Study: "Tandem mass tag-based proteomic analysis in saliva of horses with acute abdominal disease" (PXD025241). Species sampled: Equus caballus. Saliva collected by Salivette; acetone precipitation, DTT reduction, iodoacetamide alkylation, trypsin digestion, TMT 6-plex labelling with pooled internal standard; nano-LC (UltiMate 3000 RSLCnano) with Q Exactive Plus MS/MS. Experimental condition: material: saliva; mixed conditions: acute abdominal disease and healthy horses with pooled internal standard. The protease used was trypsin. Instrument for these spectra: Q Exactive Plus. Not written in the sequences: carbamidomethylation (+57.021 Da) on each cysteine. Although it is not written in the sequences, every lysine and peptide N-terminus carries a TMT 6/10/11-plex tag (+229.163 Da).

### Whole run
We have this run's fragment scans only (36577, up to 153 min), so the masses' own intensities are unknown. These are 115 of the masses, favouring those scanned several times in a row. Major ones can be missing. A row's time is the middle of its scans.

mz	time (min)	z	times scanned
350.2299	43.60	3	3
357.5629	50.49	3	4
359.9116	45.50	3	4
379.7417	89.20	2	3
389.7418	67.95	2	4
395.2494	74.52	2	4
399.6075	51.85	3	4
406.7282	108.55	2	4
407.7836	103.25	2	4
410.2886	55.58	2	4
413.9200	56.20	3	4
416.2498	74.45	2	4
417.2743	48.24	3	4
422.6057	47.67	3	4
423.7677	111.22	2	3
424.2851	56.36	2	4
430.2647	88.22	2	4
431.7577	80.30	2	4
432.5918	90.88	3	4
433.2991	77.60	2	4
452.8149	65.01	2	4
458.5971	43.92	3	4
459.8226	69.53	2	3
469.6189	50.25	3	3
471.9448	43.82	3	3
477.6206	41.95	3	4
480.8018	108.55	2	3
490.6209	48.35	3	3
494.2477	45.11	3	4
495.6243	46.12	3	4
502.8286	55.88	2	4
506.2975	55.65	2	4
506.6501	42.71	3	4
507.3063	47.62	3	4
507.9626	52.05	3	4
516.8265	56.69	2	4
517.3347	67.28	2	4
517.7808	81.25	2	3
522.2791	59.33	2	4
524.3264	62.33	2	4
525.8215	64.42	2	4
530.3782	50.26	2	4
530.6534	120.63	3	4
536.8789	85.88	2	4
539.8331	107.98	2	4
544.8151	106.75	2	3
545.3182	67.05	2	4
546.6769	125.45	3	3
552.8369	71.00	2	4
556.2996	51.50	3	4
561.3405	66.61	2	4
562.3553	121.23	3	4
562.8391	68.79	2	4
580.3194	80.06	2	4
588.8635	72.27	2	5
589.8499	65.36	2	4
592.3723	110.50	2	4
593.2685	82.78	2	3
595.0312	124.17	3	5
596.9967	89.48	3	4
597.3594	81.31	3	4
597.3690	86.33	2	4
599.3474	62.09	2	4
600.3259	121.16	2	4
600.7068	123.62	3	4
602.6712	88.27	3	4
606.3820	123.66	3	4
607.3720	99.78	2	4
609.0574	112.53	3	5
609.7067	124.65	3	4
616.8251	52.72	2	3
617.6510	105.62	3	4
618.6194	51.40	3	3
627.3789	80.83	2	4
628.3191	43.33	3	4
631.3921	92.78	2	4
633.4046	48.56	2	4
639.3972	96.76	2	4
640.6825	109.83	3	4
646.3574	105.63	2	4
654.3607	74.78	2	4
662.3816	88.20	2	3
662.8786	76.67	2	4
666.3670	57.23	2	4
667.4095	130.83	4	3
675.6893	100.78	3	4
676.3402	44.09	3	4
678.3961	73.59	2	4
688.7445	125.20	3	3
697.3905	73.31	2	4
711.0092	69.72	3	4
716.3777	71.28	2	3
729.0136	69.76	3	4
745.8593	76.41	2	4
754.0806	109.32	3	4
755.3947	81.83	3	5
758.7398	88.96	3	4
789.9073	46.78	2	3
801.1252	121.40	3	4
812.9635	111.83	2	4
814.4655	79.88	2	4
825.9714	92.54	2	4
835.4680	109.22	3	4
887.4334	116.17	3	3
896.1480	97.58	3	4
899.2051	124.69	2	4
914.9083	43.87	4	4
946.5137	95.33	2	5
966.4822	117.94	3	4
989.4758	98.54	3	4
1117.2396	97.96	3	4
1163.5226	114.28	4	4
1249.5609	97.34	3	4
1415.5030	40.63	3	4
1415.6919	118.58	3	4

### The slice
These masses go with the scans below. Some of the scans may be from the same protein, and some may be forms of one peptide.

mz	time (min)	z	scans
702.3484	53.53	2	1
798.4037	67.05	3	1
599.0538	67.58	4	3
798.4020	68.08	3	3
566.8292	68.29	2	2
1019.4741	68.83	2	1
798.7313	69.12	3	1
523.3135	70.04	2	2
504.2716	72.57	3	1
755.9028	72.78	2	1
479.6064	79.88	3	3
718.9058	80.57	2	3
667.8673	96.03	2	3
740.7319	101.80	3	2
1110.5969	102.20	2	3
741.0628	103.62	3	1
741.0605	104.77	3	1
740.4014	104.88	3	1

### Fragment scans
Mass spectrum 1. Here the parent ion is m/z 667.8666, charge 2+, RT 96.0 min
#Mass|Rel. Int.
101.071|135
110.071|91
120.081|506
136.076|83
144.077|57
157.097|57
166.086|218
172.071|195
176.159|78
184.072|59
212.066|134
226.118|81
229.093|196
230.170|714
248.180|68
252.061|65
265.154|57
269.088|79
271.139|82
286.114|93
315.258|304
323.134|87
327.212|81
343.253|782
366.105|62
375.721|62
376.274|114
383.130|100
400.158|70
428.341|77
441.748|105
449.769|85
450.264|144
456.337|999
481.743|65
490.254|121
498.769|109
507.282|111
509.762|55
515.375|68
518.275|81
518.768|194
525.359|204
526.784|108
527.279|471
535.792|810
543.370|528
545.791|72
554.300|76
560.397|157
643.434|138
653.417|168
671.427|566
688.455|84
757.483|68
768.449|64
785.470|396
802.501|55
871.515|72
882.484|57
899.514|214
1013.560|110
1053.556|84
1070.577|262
Best hit: ILSQNNNGVF
Confidence in the match: confident, 99%
From: Polymeric immunoglobulin receptor (PIGR, A0A9L0T780)
Fragment ions: 166.086 [y1 +F]; 265.154 [y2 +V]; 343.253 [b1 +I]; 456.337 [b2 +L]; 543.370 [b3 +S]; 671.427 [b4 +Q]; 785.470 [b5 +N]; 899.514 [b6 +N]; 1013.560 [b7 +N]; 1070.577 [b8 +G]; 525.359 [b3-H2O]; 653.417 [b4-H2O]; 768.449 [b5-NH3]; 882.484 [b6-NH3]; 1053.556 [b8-NH3]; 315.258 [a1]; 428.341 [a2]; 515.375 [a3]; 643.434 [a4]; 871.515 [a6]; 144.077 [NG-CO internal]; 157.097 [GV internal]; 172.071 [NG internal]; 229.093 [NN internal]; 271.139 [NGV internal]; 286.114 [NNG internal]; 400.158 [NNNG internal]; 101.071 [immonium Q]; 120.081 [immonium F]; 230.170 [tag ion]

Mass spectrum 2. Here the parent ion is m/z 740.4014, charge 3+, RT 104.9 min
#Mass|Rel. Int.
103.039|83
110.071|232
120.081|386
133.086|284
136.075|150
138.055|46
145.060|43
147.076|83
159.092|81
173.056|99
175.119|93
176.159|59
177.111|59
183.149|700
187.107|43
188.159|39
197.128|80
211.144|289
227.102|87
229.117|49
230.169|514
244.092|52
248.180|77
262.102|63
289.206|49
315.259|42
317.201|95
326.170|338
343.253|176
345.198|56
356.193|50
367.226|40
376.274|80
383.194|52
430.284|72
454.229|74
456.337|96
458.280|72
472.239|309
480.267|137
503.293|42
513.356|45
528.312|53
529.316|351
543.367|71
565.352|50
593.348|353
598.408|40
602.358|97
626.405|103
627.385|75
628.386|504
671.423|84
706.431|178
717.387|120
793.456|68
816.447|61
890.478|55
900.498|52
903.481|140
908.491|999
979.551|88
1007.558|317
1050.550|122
Compared with scan 1, this peptide measures about 884.46 Da heavier. Recurring here: that scan's b1, b2, b3 and b4. Moved by the same mass: that scan's y1 to 1050.550 (y9 here).
Best hit: ILSQNNNGVFSVDVTNLR
Confidence in the match: confident, 99%
From: Polymeric immunoglobulin receptor (PIGR, A0A9L0T780)
Fragment ions: 175.119 [y1 +R]; 503.293 [y4 +TNL]; 602.358 [y5 +V]; 717.387 [y6 +D]; 816.447 [y7 +V]; 903.481 [y8 +S]; 1050.550 [y9 +F]; 343.253 [b1 +I]; 456.337 [b2 +L]; 543.367 [b3 +S]; 671.423 [b4 +Q]; 315.259 [a1]; 120.081 [immonium F]; 230.169 [tag ion]

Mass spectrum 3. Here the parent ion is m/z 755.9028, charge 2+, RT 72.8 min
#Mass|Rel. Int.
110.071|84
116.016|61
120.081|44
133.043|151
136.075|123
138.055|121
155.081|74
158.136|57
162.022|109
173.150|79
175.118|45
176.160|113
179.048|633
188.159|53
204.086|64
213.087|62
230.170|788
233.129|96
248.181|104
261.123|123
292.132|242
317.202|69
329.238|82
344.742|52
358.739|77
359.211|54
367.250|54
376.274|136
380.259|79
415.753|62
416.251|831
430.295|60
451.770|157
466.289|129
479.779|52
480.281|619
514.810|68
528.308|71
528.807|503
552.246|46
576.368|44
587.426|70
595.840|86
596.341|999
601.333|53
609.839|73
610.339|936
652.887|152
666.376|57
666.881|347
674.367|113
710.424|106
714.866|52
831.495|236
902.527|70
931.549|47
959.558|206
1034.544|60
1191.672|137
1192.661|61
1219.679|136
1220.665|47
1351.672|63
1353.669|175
Best hit: KEDAGPYLC
Confidence in the match: confident, 99%
From: Polymeric immunoglobulin receptor (PIGR, A0A9L0T780)
Fragment ions: 179.048 [y1 +C]; 292.132 [y2 +L]; 552.246 [y4 +PY]; 587.426 [b1 +K]; 831.495 [b3 +ED]; 902.527 [b4 +A]; 451.770 [b4(2+)]; 959.558 [b5 +G]; 480.281 [b5(2+)]; 528.807 [b6(2+) +P]; 1219.679 [b7 +Y]; 610.339 [b7(2+)]; 666.881 [b8(2+) +L]; 601.333 [b7-H2O(2+)]; 1191.672 [a7]; 155.081 [GP internal]; 233.129 [PY-CO internal]; 261.123 [PY internal]; 133.043 [immonium C(cam)]; 136.075 [immonium Y]; 230.170 [tag ion]

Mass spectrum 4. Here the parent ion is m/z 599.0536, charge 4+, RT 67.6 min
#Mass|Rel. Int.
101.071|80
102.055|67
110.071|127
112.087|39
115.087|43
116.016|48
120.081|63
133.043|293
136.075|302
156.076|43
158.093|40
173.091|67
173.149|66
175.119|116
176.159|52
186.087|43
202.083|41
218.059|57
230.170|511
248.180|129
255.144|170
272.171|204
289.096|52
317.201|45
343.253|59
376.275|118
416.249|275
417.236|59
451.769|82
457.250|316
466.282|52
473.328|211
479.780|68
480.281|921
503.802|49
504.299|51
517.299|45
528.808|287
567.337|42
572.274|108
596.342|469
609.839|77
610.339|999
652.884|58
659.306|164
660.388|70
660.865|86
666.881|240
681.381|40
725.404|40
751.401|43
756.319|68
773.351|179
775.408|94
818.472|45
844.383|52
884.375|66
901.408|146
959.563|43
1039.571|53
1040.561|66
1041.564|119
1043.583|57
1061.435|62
Compared with scan 3, the neutral mass is about 882.39 Da heavier. Shared peaks include scan 3's b4(2+), b5, b5(2+), b6(2+), b7(2+) and b8(2+). Moved by the same mass: scan 3's y1 to 1061.435 (y10 here).
Best hit: KEDAGPYLCGANSDGQPR
Confidence in the match: confident, 99%
From: Polymeric immunoglobulin receptor (PIGR, A0A9L0T780)
Fragment ions: 175.119 [y1 +R]; 272.171 [y2 +P]; 457.250 [y4 +GQ]; 572.274 [y5 +D]; 659.306 [y6 +S]; 773.351 [y7 +N]; 844.383 [y8 +A]; 901.408 [y9 +G]; 1061.435 [y10 +C]; 416.249 [b3(2+) +KED]; 451.769 [b4(2+) +A]; 959.563 [b5 +G]; 480.281 [b5(2+)]; 528.808 [b6(2+) +P]; 610.339 [b7(2+) +Y]; 666.881 [b8(2+) +L]; 775.408 [b10(2+) +CG]; 158.093 [y1-NH3]; 255.144 [y2-NH3]; 756.319 [y7-NH3]; 884.375 [y9-NH3]; 1039.571 [b6-NH3]; 186.087 [AN internal]; 202.083 [NS internal]; 218.059 [CG internal]; 289.096 [CGA internal]; 101.071 [immonium Q]; 102.055 [immonium E]; 112.087 [immonium R-NH3]; 133.043 [immonium C(cam)]; 136.075 [immonium Y]; 230.170 [tag ion]

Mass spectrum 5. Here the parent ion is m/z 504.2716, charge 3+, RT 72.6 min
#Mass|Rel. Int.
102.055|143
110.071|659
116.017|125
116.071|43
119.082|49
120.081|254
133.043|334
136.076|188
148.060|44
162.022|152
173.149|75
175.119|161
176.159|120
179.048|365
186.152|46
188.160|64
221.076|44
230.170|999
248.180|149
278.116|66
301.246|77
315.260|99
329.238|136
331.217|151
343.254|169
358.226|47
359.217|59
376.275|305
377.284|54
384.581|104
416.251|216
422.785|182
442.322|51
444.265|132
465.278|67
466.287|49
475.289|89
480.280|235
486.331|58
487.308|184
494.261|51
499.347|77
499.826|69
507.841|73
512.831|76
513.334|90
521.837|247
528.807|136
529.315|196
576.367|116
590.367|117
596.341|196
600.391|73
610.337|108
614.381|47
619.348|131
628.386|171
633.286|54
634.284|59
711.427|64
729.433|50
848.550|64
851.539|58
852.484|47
Same neutral mass as scan 3, at another charge and at about the same time. Recurring here: that scan's b5(2+), b6(2+), b7(2+) and y1.
Best hit: KEDAGPYLC
Confidence in the match: leaning, 75%
Alternative assignments: anything else (doubtful, 25%)
From: Polymeric immunoglobulin receptor (PIGR, A0A9L0T780), if the peptide is right
Fragment ions: 179.048 [y1 +C]; 416.251 [b3(2+) +KED]; 480.280 [b5(2+) +AG]; 528.807 [b6(2+) +P]; 610.337 [b7(2+) +Y]; 102.055 [immonium E]; 133.043 [immonium C(cam)]; 136.076 [immonium Y]; 230.170 [tag ion]

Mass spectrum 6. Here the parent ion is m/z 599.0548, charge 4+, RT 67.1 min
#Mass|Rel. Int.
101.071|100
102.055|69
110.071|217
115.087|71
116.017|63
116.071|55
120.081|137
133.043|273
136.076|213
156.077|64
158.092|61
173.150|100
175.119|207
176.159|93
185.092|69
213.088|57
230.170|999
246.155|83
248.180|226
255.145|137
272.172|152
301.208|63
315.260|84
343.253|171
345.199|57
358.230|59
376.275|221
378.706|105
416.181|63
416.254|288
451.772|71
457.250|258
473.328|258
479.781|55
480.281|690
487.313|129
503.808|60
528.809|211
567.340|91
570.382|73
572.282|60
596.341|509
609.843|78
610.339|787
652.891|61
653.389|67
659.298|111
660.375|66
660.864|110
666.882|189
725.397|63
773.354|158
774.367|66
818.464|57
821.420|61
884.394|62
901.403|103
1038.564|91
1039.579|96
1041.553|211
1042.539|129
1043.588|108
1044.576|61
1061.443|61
Same precursor as scan 4. Shared peaks include that scan's b8(2+), y1, y2, y4, y5, y7, y9 and y10.
Best hit: KEDAGPYLCGANSDGQPR
Confidence in the match: confident, 99%
From: Polymeric immunoglobulin receptor (PIGR, A0A9L0T780)
Fragment ions: 175.119 [y1 +R]; 272.172 [y2 +P]; 457.250 [y4 +GQ]; 572.282 [y5 +D]; 773.354 [y7 +NS]; 901.403 [y9 +GA]; 1061.443 [y10 +C]; 416.254 [b3(2+) +KED]; 451.772 [b4(2+) +A]; 480.281 [b5(2+) +G]; 528.809 [b6(2+) +P]; 610.339 [b7(2+) +Y]; 666.882 [b8(2+) +L]; 158.092 [y1-NH3]; 255.145 [y2-NH3]; 884.394 [y9-NH3]; 1039.579 [b6-NH3]; 101.071 [immonium Q]; 102.055 [immonium E]; 133.043 [immonium C(cam)]; 136.076 [immonium Y]; 230.170 [tag ion]

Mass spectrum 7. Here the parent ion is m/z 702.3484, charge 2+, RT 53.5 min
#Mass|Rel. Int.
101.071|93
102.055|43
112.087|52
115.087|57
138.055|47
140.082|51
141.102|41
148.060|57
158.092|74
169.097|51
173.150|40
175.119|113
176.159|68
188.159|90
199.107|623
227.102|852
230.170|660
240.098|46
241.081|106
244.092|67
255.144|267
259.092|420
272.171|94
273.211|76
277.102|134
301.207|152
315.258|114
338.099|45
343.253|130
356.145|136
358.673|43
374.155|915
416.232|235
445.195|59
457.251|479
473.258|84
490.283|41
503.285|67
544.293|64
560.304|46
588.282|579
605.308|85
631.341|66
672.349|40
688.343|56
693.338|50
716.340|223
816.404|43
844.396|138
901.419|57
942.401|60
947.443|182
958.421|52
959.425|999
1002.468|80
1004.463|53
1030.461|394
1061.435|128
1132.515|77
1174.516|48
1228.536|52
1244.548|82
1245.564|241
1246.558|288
Against scan 4, the neutral mass is about 989.50 Da lighter. The peaks in common include that scan's y1, y2, y4, y8, y9 and y10.
Best hit: LCGANSDGQPR
Confidence in the match: confident, 99%
From: Polymeric immunoglobulin receptor (PIGR, A0A9L0T780)
Fragment ions: 175.119 [y1 +R]; 272.171 [y2 +P]; 457.251 [y4 +GQ]; 844.396 [y8]; 901.419 [y9 +G]; 1061.435 [y10 +C]; 343.253 [b1 +L]; 503.285 [b2 +C]; 560.304 [b3 +G]; 631.341 [b4 +A]; 947.443 [b7 +NSD]; 1004.463 [b8 +G]; 1132.515 [b9 +Q]; 158.092 [y1-NH3]; 255.144 [y2-NH3]; 315.258 [a1]; 693.338 [parent-H2O(2+)]; 101.071 [immonium Q]; 112.087 [immonium R-NH3]; 230.170 [tag ion]

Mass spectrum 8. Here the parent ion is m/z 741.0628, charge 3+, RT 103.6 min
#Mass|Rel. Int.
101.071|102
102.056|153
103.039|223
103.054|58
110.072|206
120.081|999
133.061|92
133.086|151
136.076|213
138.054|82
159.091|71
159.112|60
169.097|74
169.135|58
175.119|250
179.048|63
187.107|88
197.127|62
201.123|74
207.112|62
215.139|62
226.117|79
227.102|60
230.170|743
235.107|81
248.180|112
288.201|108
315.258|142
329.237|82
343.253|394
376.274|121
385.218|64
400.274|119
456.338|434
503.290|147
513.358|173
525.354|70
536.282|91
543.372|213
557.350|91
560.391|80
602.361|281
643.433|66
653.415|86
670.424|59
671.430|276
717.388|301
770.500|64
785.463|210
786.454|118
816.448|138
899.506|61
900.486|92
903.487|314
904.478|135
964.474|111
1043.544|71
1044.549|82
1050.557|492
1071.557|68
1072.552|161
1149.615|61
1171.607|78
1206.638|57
Best hit: ILSQNNN[Deamidated]GVFSVDVTNLR selected as M+1
Confidence in the match: doubtful, 35%
Alternative assignments: ILSQN[Deamidated]NN[Deamidated]GVFSVDVTNLR (doubtful, 25%); ILSQNN[Deamidated]N[Deamidated]GVFSVDVTNLR (doubtful, 25%); anything else (doubtful, 15%)
From: Polymeric immunoglobulin receptor (PIGR, A0A9L0T780)
Fragment ions (best match): 175.119 [y1 +R]; 288.201 [y2 +L]; 503.290 [y4 +TN]; 602.361 [y5 +V]; 717.388 [y6 +D]; 816.448 [y7 +V]; 903.487 [y8 +S]; 1050.557 [y9 +F]; 1149.615 [y10 +V]; 1206.638 [y11 +G]; 343.253 [b1 +I]; 456.338 [b2 +L]; 543.372 [b3 +S]; 671.430 [b4 +Q]; 785.463 [b5 +N]; 899.506 [b6 +N]; 1071.557 [b8 +N[Deamidated]G]; 385.218 [y3-NH3]; 525.354 [b3-H2O]; 653.415 [b4-H2O]; 315.258 [a1]; 643.433 [a4]; 159.112 [SV-CO internal]; 169.097 [SV-H2O internal]; 187.107 [SV internal]; 201.123 [LS internal]; 207.112 [FS-CO internal]; 235.107 [FS internal]; 101.071 [immonium Q]; 120.081 [immonium F]; 230.170 [tag ion]; 1072.552 [b8 13C]

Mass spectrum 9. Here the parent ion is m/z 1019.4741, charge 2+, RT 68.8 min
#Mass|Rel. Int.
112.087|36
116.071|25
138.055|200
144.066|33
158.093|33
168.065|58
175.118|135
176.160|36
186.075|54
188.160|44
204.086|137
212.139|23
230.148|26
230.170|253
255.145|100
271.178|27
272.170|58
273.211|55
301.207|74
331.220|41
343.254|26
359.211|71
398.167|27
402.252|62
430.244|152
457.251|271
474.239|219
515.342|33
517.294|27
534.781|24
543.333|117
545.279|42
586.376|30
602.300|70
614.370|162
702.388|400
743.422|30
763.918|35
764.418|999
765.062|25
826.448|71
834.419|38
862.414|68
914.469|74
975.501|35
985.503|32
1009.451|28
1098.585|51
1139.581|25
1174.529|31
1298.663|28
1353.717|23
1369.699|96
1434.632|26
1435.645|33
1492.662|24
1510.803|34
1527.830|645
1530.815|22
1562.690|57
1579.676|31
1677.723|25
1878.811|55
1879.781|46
Best hit: EDAGPYLCGANSDGQPR selected as M+2
Confidence in the match: confident, 99%
From: Polymeric immunoglobulin receptor (PIGR, A0A9L0T780)
Fragment ions: 175.118 [y1 +R]; 272.170 [y2 +P]; 457.251 [y4 +GQ]; 1174.529 [y11]; 1434.632 [y13 +PY]; 1562.690 [y15 +AG]; 1677.723 [y16 +D]; 359.211 [b1 +E]; 474.239 [b2 +D]; 545.279 [b3 +A]; 602.300 [b4 +G]; 862.414 [b6 +PY]; 975.501 [b7 +L]; 1579.676 [b13]; 158.093 [y1-NH3]; 255.145 [y2-NH3]; 331.220 [a1]; 834.419 [a6]; 1009.451 [parent-H2O(2+)]; 398.167 [DGQP internal]; 112.087 [immonium R-NH3]; 230.170 [tag ion]; 1435.645 [y13 13C]

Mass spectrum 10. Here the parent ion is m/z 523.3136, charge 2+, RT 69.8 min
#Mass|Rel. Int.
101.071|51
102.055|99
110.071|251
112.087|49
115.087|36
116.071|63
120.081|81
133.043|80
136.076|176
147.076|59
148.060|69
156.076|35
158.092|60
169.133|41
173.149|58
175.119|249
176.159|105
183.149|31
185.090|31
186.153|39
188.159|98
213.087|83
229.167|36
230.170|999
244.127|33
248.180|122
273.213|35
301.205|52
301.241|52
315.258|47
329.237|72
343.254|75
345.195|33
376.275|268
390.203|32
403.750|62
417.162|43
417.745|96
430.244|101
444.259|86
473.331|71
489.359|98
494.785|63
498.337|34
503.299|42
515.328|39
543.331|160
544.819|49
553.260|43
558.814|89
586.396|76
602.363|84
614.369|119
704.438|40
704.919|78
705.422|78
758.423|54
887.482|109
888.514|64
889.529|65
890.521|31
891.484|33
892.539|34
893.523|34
Relative to scan 2, the neutral mass is about 1173.57 Da lighter. The peaks in common include that scan's y1, y4 and y5.
Best hit: VDVTNLR
Confidence in the match: fairly confident, 95%
From: Polymeric immunoglobulin receptor (PIGR, A0A9L0T780)
Fragment ions: 175.119 [y1 +R]; 503.299 [y4 +TNL]; 602.363 [y5 +V]; 329.237 [b1 +V]; 444.259 [b2 +D]; 543.331 [b3 +V]; 758.423 [b5 +TN]; 158.092 [y1-NH3]; 301.241 [a1]; 112.087 [immonium R-NH3]; 230.170 [tag ion]

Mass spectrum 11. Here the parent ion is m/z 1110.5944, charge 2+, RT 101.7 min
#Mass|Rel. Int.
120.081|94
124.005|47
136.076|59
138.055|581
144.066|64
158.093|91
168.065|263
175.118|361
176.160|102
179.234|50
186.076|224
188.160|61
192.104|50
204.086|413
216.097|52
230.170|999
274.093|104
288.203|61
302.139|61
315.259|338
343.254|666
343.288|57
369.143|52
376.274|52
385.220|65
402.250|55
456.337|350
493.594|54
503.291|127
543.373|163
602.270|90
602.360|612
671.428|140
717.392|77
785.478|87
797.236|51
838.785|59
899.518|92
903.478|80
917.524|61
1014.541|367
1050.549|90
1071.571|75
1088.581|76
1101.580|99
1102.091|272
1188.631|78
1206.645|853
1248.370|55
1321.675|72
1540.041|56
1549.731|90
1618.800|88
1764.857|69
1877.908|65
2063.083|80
Relative to scan 2, this peptide measures about 0.99 Da heavier. Recurring here: that scan's b3, b4, y1, y4, y5, y6, y8 and y9.
Best hit: ILSQNNN[Deamidated]GVFSVDVTNLR
Confidence in the match: confident, 99%
From: Polymeric immunoglobulin receptor (PIGR, A0A9L0T780)
Fragment ions: 175.118 [y1 +R]; 288.203 [y2 +L]; 402.250 [y3 +N]; 503.291 [y4 +T]; 602.360 [y5 +V]; 717.392 [y6 +D]; 903.478 [y8 +SV]; 1050.549 [y9 +F]; 1206.645 [y11 +GV]; 1321.675 [y12 +N[Deamidated]]; 1549.731 [y14 +NN]; 1764.857 [y16 +SQ]; 1877.908 [y17 +L]; 343.254 [b1 +I]; 456.337 [b2 +L]; 543.373 [b3 +S]; 671.428 [b4 +Q]; 785.478 [b5 +N]; 899.518 [b6 +N]; 1014.541 [b7 +N[Deamidated]]; 1071.571 [b8 +G]; 1618.800 [b13]; 158.093 [y1-NH3]; 385.220 [y3-NH3]; 1188.631 [y11-H2O]; 315.259 [a1]; 1101.580 [parent-H2O(2+)]; 1102.091 [parent-NH3(2+)]; 216.097 [SQ internal]; 120.081 [immonium F]; 230.170 [tag ion]

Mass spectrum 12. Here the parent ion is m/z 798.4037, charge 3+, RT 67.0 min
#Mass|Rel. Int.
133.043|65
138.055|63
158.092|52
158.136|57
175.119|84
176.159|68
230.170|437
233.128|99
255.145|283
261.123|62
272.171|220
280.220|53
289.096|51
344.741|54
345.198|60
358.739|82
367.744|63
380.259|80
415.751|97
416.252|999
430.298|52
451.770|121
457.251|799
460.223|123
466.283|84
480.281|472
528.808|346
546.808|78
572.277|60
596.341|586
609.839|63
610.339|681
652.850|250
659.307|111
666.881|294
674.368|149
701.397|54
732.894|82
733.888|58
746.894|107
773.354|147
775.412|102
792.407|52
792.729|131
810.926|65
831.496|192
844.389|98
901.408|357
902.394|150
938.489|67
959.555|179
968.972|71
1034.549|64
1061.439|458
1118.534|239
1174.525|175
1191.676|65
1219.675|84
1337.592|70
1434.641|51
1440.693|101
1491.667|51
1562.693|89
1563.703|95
Same neutral mass as scan 6, in a different charge state and at about the same time. Recurring here: scan 6's b8(2+), y1, y2, y4, y5, y7, y9 and y10.
Best hit: KEDAGPYLCGANSDGQPR
Confidence in the match: confident, 99%
From: Polymeric immunoglobulin receptor (PIGR, A0A9L0T780)
Fragment ions: 175.119 [y1 +R]; 272.171 [y2 +P]; 457.251 [y4 +GQ]; 572.277 [y5 +D]; 659.307 [y6 +S]; 773.354 [y7 +N]; 844.389 [y8 +A]; 901.408 [y9 +G]; 1061.439 [y10 +C]; 1174.525 [y11 +L]; 1337.592 [y12 +Y]; 1434.641 [y13 +P]; 1491.667 [y14 +G]; 1562.693 [y15 +A]; 358.739 [b2(2+) +KE]; 831.496 [b3 +D]; 416.252 [b3(2+)]; 451.770 [b4(2+) +A]; 959.555 [b5 +G]; 480.281 [b5(2+)]; 528.808 [b6(2+) +P]; 1219.675 [b7 +Y]; 610.339 [b7(2+)]; 666.881 [b8(2+) +L]; 746.894 [b9(2+) +C]; 775.412 [b10(2+) +G]; 810.926 [b11(2+) +A]; 968.972 [b14(2+) +NSD]; 158.092 [y1-NH3]; 255.145 [y2-NH3]; 1191.676 [a7]; 792.729 [parent-NH3(3+)]; 233.128 [PY-CO internal]; 261.123 [PY internal]; 289.096 [CGA internal]; 133.043 [immonium C(cam)]; 230.170 [tag ion]; 1563.703 [y15 13C]

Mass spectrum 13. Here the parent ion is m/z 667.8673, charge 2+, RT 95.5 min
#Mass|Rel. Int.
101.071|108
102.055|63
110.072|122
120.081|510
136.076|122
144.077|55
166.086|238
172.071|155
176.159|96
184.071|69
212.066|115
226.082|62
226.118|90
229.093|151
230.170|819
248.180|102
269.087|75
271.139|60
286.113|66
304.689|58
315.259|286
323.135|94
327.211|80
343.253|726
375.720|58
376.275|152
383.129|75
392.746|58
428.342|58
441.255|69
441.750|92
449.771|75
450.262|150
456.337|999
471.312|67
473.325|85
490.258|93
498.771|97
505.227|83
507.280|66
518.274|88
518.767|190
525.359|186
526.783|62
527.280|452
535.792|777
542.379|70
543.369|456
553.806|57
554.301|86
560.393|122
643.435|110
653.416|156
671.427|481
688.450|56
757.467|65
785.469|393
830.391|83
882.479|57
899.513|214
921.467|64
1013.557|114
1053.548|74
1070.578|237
The same precursor as scan 1. Shared peaks include scan 1's b2, b3, b4, b5, b6, b7, b8 and y1.
Best hit: ILSQNNNGVF
Confidence in the match: confident, 99%
From: Polymeric immunoglobulin receptor (PIGR, A0A9L0T780)
Fragment ions: 166.086 [y1 +F]; 343.253 [b1 +I]; 456.337 [b2 +L]; 543.369 [b3 +S]; 671.427 [b4 +Q]; 785.469 [b5 +N]; 899.513 [b6 +N]; 1013.557 [b7 +N]; 1070.578 [b8 +G]; 525.359 [b3-H2O]; 653.416 [b4-H2O]; 882.479 [b6-NH3]; 1053.548 [b8-NH3]; 315.259 [a1]; 428.342 [a2]; 643.435 [a4]; 144.077 [NG-CO internal]; 172.071 [NG internal]; 229.093 [NN internal]; 271.139 [NGV internal]; 286.113 [NNG internal]; 101.071 [immonium Q]; 120.081 [immonium F]; 230.170 [tag ion]

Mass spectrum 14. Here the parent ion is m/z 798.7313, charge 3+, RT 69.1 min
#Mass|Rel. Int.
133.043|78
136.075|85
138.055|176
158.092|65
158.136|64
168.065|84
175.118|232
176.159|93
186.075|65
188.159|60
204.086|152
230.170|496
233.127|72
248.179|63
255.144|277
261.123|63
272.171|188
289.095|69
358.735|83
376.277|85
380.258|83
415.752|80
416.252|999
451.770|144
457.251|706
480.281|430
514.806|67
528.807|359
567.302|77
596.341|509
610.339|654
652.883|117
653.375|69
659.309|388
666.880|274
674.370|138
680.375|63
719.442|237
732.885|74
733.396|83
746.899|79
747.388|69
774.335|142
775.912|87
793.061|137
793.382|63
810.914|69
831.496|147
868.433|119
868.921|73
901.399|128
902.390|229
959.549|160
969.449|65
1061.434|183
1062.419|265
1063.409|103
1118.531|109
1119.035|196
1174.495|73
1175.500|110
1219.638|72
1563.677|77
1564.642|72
Relative to scan 6, the neutral mass is about 0.98 Da heavier. The peaks in common include scan 6's b4(2+), b5(2+), b6(2+), b7(2+), b8(2+), y1, y2 and y4. Moved by the same mass: that scan's y7 to 774.335, y9 to 902.390, y10 to 1062.419.
Best hit: KEDAGPYLCGAN[Deamidated]SDGQPR
Confidence in the match: confident, 99%
From: Polymeric immunoglobulin receptor (PIGR, A0A9L0T780)
Fragment ions: 175.118 [y1 +R]; 272.171 [y2 +P]; 457.251 [y4 +GQ]; 659.309 [y6 +SD]; 774.335 [y7 +N[Deamidated]]; 902.390 [y9 +GA]; 1062.419 [y10 +C]; 1175.500 [y11 +L]; 1563.677 [y15]; 358.735 [b2(2+) +KE]; 831.496 [b3 +D]; 416.252 [b3(2+)]; 451.770 [b4(2+) +A]; 959.549 [b5 +G]; 480.281 [b5(2+)]; 528.807 [b6(2+) +P]; 610.339 [b7(2+) +Y]; 666.880 [b8(2+) +L]; 746.899 [b9(2+) +C]; 810.914 [b11(2+) +GA]; 868.433 [b12(2+) +N[Deamidated]]; 158.092 [y1-NH3]; 255.144 [y2-NH3]; 793.061 [parent-NH3(3+)]; 233.127 [PY-CO internal]; 261.123 [PY internal]; 289.095 [CGA internal]; 133.043 [immonium C(cam)]; 136.075 [immonium Y]; 230.170 [tag ion]

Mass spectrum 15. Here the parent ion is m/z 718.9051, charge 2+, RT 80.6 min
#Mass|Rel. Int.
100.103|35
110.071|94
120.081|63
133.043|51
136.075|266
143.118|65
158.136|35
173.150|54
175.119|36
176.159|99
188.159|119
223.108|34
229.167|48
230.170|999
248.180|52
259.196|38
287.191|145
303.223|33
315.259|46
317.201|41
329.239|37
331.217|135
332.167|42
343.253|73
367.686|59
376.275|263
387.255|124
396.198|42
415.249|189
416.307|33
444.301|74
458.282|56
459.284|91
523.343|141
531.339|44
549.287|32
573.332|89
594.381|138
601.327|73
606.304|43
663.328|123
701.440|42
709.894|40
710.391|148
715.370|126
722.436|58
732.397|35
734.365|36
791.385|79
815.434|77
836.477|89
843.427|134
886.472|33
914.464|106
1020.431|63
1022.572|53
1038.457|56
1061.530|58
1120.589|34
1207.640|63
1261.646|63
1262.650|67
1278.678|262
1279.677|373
Best hit: GQWNQAFK
Confidence in the match: confident, 99%
From: Polymeric immunoglobulin receptor (PIGR, A0A9L0T780)
Fragment ions: 376.275 [y1 +K]; 523.343 [y2 +F]; 594.381 [y3 +A]; 722.436 [y4 +Q]; 836.477 [y5 +N]; 287.191 [b1 +G]; 415.249 [b2 +Q]; 601.327 [b3 +W]; 715.370 [b4 +N]; 843.427 [b5 +Q]; 914.464 [b6 +A]; 1061.530 [b7 +F]; 259.196 [a1]; 387.255 [a2]; 573.332 [a3]; 815.434 [a5]; 886.472 [a6]; 709.894 [parent-H2O(2+)]; 710.391 [parent-NH3(2+)]; 120.081 [immonium F]; 230.170 [tag ion]

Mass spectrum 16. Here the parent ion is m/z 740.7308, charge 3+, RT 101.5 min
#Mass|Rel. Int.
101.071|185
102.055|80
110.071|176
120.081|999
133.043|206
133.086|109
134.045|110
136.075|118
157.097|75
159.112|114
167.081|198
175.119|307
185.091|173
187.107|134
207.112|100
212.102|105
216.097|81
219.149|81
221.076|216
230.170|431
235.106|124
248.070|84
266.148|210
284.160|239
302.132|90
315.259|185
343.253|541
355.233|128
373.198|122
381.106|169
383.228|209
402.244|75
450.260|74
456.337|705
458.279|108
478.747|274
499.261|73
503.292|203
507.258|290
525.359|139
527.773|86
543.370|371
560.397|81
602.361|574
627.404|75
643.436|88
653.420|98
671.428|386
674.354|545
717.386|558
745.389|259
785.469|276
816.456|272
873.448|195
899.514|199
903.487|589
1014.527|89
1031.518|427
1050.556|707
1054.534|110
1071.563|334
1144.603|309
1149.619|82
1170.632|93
The same neutral mass as scan 11, at another charge and at about the same time. Shared peaks include scan 11's b8, y1, y3, y4, y5, y6, y8 and y9.
Best hit: ILSQNNN[Deamidated]GVFSVDVTNLR
Confidence in the match: confident, 98%
From: Polymeric immunoglobulin receptor (PIGR, A0A9L0T780)
Fragment ions: 175.119 [y1 +R]; 402.244 [y3 +NL]; 503.292 [y4 +T]; 602.361 [y5 +V]; 717.386 [y6 +D]; 816.456 [y7 +V]; 903.487 [y8 +S]; 1050.556 [y9 +F]; 1149.619 [y10 +V]; 343.253 [b1 +I]; 456.337 [b2 +L]; 543.370 [b3 +S]; 671.428 [b4 +Q]; 785.469 [b5 +N]; 899.514 [b6 +N]; 1071.563 [b8 +N[Deamidated]G]; 1170.632 [b9 +V]; 525.359 [b3-H2O]; 653.420 [b4-H2O]; 1054.534 [b8-NH3]; 315.259 [a1]; 643.436 [a4]; 157.097 [GV internal]; 159.112 [SV-CO internal]; 187.107 [SV internal]; 207.112 [FS-CO internal]; 216.097 [SQ internal]; 235.106 [FS internal]; 302.132 [SVD internal]; 101.071 [immonium Q]; 120.081 [immonium F]; 230.170 [tag ion]

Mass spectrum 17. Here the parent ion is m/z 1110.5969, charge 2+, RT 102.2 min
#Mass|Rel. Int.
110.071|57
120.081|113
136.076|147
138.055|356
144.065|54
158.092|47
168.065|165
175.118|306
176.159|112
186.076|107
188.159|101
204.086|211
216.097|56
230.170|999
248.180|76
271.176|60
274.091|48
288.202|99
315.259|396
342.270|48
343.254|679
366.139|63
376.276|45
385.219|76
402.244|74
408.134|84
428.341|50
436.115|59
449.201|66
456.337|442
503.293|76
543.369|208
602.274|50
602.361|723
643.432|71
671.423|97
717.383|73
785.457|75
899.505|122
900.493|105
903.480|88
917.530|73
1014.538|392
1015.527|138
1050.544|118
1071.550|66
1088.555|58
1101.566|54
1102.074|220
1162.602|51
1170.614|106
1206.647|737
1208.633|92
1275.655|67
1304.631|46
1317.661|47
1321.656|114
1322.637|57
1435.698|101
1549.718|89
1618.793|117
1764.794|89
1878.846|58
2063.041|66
Same precursor as scan 11. Recurring here: scan 11's y3, y4, y5, y6, y8, y9, y11 and y12.
Best hit: ILSQNNN[Deamidated]GVFSVDVTNLR
Confidence in the match: confident, 99%
From: Polymeric immunoglobulin receptor (PIGR, A0A9L0T780)
Fragment ions: 175.118 [y1 +R]; 288.202 [y2 +L]; 402.244 [y3 +N]; 503.293 [y4 +T]; 602.361 [y5 +V]; 717.383 [y6 +D]; 903.480 [y8 +SV]; 1050.544 [y9 +F]; 1206.647 [y11 +GV]; 1321.656 [y12 +N[Deamidated]]; 1435.698 [y13 +N]; 343.254 [b1 +I]; 456.337 [b2 +L]; 543.369 [b3 +S]; 671.423 [b4 +Q]; 785.457 [b5 +N]; 899.505 [b6 +N]; 1014.538 [b7 +N[Deamidated]]; 1071.550 [b8 +G]; 1170.614 [b9 +V]; 1618.793 [b13]; 158.092 [y1-NH3]; 271.176 [y2-NH3]; 385.219 [y3-NH3]; 1304.631 [y12-NH3]; 315.259 [a1]; 428.341 [a2]; 643.432 [a4]; 1101.566 [parent-H2O(2+)]; 1102.074 [parent-NH3(2+)]; 216.097 [SQ internal]; 449.201 [FSVD internal]; 120.081 [immonium F]; 230.170 [tag ion]

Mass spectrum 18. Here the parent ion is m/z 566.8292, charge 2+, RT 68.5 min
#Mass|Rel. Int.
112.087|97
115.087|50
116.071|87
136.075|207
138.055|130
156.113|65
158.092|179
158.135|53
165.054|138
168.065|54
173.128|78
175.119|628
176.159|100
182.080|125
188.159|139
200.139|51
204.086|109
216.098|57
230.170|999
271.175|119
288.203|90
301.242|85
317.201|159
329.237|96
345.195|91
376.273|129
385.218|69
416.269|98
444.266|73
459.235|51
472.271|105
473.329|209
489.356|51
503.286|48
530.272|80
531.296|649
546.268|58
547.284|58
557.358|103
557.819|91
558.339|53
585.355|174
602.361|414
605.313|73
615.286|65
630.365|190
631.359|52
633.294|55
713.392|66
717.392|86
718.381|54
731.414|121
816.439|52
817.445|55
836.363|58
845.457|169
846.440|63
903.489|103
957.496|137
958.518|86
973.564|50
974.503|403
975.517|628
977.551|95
Relative to scan 10, this peptide measures about 87.03 Da heavier. Shared peaks include scan 10's y1 and y5. Moved by the same mass: scan 10's b1 to 416.269 (b2 here), b2 to 531.296 (b3 here), b3 to 630.365 (b4 here), b5 to 845.457 (b6 here).
Best hit: SVDVTNLR
Confidence in the match: confident, 99%
From: Polymeric immunoglobulin receptor (PIGR, A0A9L0T780)
Fragment ions: 175.119 [y1 +R]; 288.203 [y2 +L]; 503.286 [y4 +TN]; 602.361 [y5 +V]; 717.392 [y6 +D]; 317.201 [b1 +S]; 416.269 [b2 +V]; 531.296 [b3 +D]; 630.365 [b4 +V]; 731.414 [b5 +T]; 845.457 [b6 +N]; 158.092 [y1-NH3]; 271.175 [y2-NH3]; 385.218 [y3-NH3]; 557.819 [parent-H2O(2+)]; 112.087 [immonium R-NH3]; 230.170 [tag ion]

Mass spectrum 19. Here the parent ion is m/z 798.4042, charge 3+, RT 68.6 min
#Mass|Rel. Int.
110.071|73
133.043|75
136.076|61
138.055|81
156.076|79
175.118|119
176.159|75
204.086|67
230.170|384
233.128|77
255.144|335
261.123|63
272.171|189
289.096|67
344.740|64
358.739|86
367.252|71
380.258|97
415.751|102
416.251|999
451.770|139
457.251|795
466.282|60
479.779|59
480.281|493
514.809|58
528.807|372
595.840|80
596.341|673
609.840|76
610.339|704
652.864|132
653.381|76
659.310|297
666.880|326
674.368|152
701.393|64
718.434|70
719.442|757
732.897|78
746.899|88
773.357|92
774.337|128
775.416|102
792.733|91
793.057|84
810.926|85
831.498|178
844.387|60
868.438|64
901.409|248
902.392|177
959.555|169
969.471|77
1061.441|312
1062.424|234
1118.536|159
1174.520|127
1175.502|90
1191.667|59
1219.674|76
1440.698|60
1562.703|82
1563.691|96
Same neutral mass as scan 6, in a different charge state, but 2 min later. Recurring here: that scan's b7(2+), b8(2+), y1, y2, y4, y7, y9 and y10.
Best hit: KEDAGPYLCGANSDGQPR
Confidence in the match: confident, 99%
From: Polymeric immunoglobulin receptor (PIGR, A0A9L0T780)
Fragment ions: 175.118 [y1 +R]; 272.171 [y2 +P]; 457.251 [y4 +GQ]; 659.310 [y6 +SD]; 773.357 [y7 +N]; 844.387 [y8 +A]; 901.409 [y9 +G]; 1061.441 [y10 +C]; 1174.520 [y11 +L]; 1562.703 [y15]; 358.739 [b2(2+) +KE]; 831.498 [b3 +D]; 416.251 [b3(2+)]; 451.770 [b4(2+) +A]; 959.555 [b5 +G]; 480.281 [b5(2+)]; 528.807 [b6(2+) +P]; 1219.674 [b7 +Y]; 610.339 [b7(2+)]; 666.880 [b8(2+) +L]; 746.899 [b9(2+) +C]; 810.926 [b11(2+) +GA]; 255.144 [y2-NH3]; 792.733 [parent-NH3(3+)]; 233.128 [PY-CO internal]; 261.123 [PY internal]; 289.096 [CGA internal]; 133.043 [immonium C(cam)]; 136.076 [immonium Y]; 230.170 [tag ion]

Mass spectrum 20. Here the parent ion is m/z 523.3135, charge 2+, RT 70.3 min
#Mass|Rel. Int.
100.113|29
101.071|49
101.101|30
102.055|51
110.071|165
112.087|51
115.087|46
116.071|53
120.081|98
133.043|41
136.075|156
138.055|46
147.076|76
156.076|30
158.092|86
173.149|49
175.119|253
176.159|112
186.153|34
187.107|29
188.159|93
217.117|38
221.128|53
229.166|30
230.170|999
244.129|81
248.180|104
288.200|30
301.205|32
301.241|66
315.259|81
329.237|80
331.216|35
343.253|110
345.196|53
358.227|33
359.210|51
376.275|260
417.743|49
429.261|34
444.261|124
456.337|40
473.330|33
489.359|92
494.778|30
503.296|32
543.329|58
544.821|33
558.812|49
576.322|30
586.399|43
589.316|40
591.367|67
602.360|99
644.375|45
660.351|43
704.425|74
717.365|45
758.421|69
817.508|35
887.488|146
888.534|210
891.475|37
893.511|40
Same precursor as scan 10. Recurring here: scan 10's b1, b2, b3, b5, y1, y4 and y5.
Best hit: VDVTNLR
Confidence in the match: confident, 98%
From: Polymeric immunoglobulin receptor (PIGR, A0A9L0T780)
Fragment ions: 175.119 [y1 +R]; 288.200 [y2 +L]; 503.296 [y4 +TN]; 602.360 [y5 +V]; 329.237 [b1 +V]; 444.261 [b2 +D]; 543.329 [b3 +V]; 644.375 [b4 +T]; 758.421 [b5 +N]; 158.092 [y1-NH3]; 301.241 [a1]; 112.087 [immonium R-NH3]; 230.170 [tag ion]

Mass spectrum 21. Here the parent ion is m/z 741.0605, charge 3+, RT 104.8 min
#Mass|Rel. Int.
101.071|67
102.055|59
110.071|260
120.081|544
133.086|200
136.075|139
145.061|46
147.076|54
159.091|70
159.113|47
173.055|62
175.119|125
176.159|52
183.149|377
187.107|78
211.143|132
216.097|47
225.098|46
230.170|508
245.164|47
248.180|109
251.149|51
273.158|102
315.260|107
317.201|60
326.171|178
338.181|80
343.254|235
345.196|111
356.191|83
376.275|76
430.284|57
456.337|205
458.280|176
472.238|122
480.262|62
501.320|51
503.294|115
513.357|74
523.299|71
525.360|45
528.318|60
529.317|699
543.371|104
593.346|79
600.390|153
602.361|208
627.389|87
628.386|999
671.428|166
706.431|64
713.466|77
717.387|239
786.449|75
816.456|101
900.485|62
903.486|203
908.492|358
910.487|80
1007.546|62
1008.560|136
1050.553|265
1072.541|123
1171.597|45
Against scan 17, this peptide measures about 0.98 Da heavier. The peaks in common include that scan's b3, b4, y1, y4, y5, y6, y8 and y9. Shifted by that mass: scan 17's b5 to 786.449, b8 to 1072.541.
Best hit: ILSQN[Deamidated]NN[Deamidated]GVFSVDVTNLR
Confidence in the match: leaning, 80%
Alternative assignments: ILSQNN[Deamidated]N[Deamidated]GVFSVDVTNLR (doubtful, 10%)
Same sequence; the site is what is uncertain.
From: Polymeric immunoglobulin receptor (PIGR, A0A9L0T780)
Fragment ions (best match): 175.119 [y1 +R]; 503.294 [y4 +TNL]; 602.361 [y5 +V]; 717.387 [y6 +D]; 816.456 [y7 +V]; 903.486 [y8 +S]; 1050.553 [y9 +F]; 343.254 [b1 +I]; 456.337 [b2 +L]; 543.371 [b3 +S]; 671.428 [b4 +Q]; 786.449 [b5 +N[Deamidated]]; 1072.541 [b8 +NN[Deamidated]G]; 525.360 [b3-H2O]; 315.260 [a1]; 101.071 [immonium Q]; 120.081 [immonium F]; 230.170 [tag ion]

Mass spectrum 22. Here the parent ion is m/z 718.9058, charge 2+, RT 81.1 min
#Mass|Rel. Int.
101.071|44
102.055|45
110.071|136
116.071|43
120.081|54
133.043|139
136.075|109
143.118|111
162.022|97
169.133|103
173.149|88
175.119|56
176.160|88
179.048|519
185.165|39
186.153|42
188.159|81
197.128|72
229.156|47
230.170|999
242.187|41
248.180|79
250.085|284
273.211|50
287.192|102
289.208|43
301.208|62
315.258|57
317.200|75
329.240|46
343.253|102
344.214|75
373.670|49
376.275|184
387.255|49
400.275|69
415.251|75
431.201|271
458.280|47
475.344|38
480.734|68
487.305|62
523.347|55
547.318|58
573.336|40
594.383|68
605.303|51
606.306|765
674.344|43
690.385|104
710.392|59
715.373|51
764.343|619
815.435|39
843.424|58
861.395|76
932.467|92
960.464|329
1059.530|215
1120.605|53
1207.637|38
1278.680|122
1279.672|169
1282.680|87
The same precursor as scan 15. Shared peaks include scan 15's b1, b2, b4, b5, y1, y2 and y3.
Best hit: GQWNQAFK
Confidence in the match: leaning, 80%
Alternative assignments: anything else (doubtful, 20%)
From: Polymeric immunoglobulin receptor (PIGR, A0A9L0T780), if the peptide is right
Fragment ions: 376.275 [y1 +K]; 523.347 [y2 +F]; 594.383 [y3 +A]; 287.192 [b1 +G]; 415.251 [b2 +Q]; 715.373 [b4 +WN]; 843.424 [b5 +Q]; 387.255 [a2]; 573.336 [a3]; 815.435 [a5]; 710.392 [parent-NH3(2+)]; 101.071 [immonium Q]; 120.081 [immonium F]; 230.170 [tag ion]

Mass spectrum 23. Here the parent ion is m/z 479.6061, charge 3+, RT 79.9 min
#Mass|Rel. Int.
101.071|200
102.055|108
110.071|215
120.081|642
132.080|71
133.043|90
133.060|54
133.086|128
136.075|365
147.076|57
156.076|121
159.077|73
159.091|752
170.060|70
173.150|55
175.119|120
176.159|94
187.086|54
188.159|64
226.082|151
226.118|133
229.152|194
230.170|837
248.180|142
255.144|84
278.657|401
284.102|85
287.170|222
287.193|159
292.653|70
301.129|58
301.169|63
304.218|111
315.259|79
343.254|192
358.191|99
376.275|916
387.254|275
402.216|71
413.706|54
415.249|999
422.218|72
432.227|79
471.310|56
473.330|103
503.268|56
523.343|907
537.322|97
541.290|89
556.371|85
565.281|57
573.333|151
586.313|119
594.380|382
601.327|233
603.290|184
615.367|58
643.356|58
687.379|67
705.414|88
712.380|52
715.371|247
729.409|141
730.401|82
The same neutral mass as scan 15, at another charge. Recurring here: scan 15's b1, b2, b3, b4, y1, y2 and y3.
Best hit: GQWNQAFK
Confidence in the match: confident, 99%
From: Polymeric immunoglobulin receptor (PIGR, A0A9L0T780)
Fragment ions: 376.275 [y1 +K]; 523.343 [y2 +F]; 594.380 [y3 +A]; 287.193 [b1 +G]; 415.249 [b2 +Q]; 601.327 [b3 +W]; 715.371 [b4 +N]; 705.414 [y4-NH3]; 503.268 [y6-NH3(2+)]; 387.254 [a2]; 573.333 [a3]; 687.379 [a4]; 301.129 [WN internal]; 101.071 [immonium Q]; 120.081 [immonium F]; 159.091 [immonium W]; 230.170 [tag ion]

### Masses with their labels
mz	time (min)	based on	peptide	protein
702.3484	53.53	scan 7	LCGANSDGQPR	PIGR
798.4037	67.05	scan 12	KEDAGPYLCGANSDGQPR	PIGR
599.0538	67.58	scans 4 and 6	KEDAGPYLCGANSDGQPR	PIGR
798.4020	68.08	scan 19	KEDAGPYLCGANSDGQPR	PIGR
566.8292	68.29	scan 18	SVDVTNLR	PIGR
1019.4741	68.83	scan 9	EDAGPYLCGANSDGQPR selected as M+2	PIGR
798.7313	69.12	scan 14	KEDAGPYLCGAN[Deamidated]SDGQPR	PIGR
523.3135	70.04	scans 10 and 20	VDVTNLR	PIGR
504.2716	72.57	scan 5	KEDAGPYLC (uncertain)	PIGR, if the peptide is right
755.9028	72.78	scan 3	KEDAGPYLC	PIGR
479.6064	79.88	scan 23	GQWNQAFK	PIGR
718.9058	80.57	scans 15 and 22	GQWNQAFK	PIGR
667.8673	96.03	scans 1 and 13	ILSQNNNGVF	PIGR
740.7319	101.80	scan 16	ILSQNNN[Deamidated]GVFSVDVTNLR	PIGR
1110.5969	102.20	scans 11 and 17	ILSQNNN[Deamidated]GVFSVDVTNLR	PIGR
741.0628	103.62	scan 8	ILSQNNN[Deamidated]GVFSVDVTNLR selected as M+1 (modification uncertain)	PIGR
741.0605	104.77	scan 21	ILSQN[Deamidated]NN[Deamidated]GVFSVDVTNLR (site uncertain)	PIGR
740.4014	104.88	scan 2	ILSQNNNGVFSVDVTNLR	PIGR

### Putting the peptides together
- Scans 1, 2, 3, 4, 6, 7, 8, 9, 10, 11, 12, 13, 14, 15, 16, 17, 18, 19, 20, 21 and 23: 9 peptides of Polymeric immunoglobulin receptor (PIGR, A0A9L0T780). These scans cover residues 388-395 and 398-433 of its 862 residues. Scans 5 and 22 may belong here too.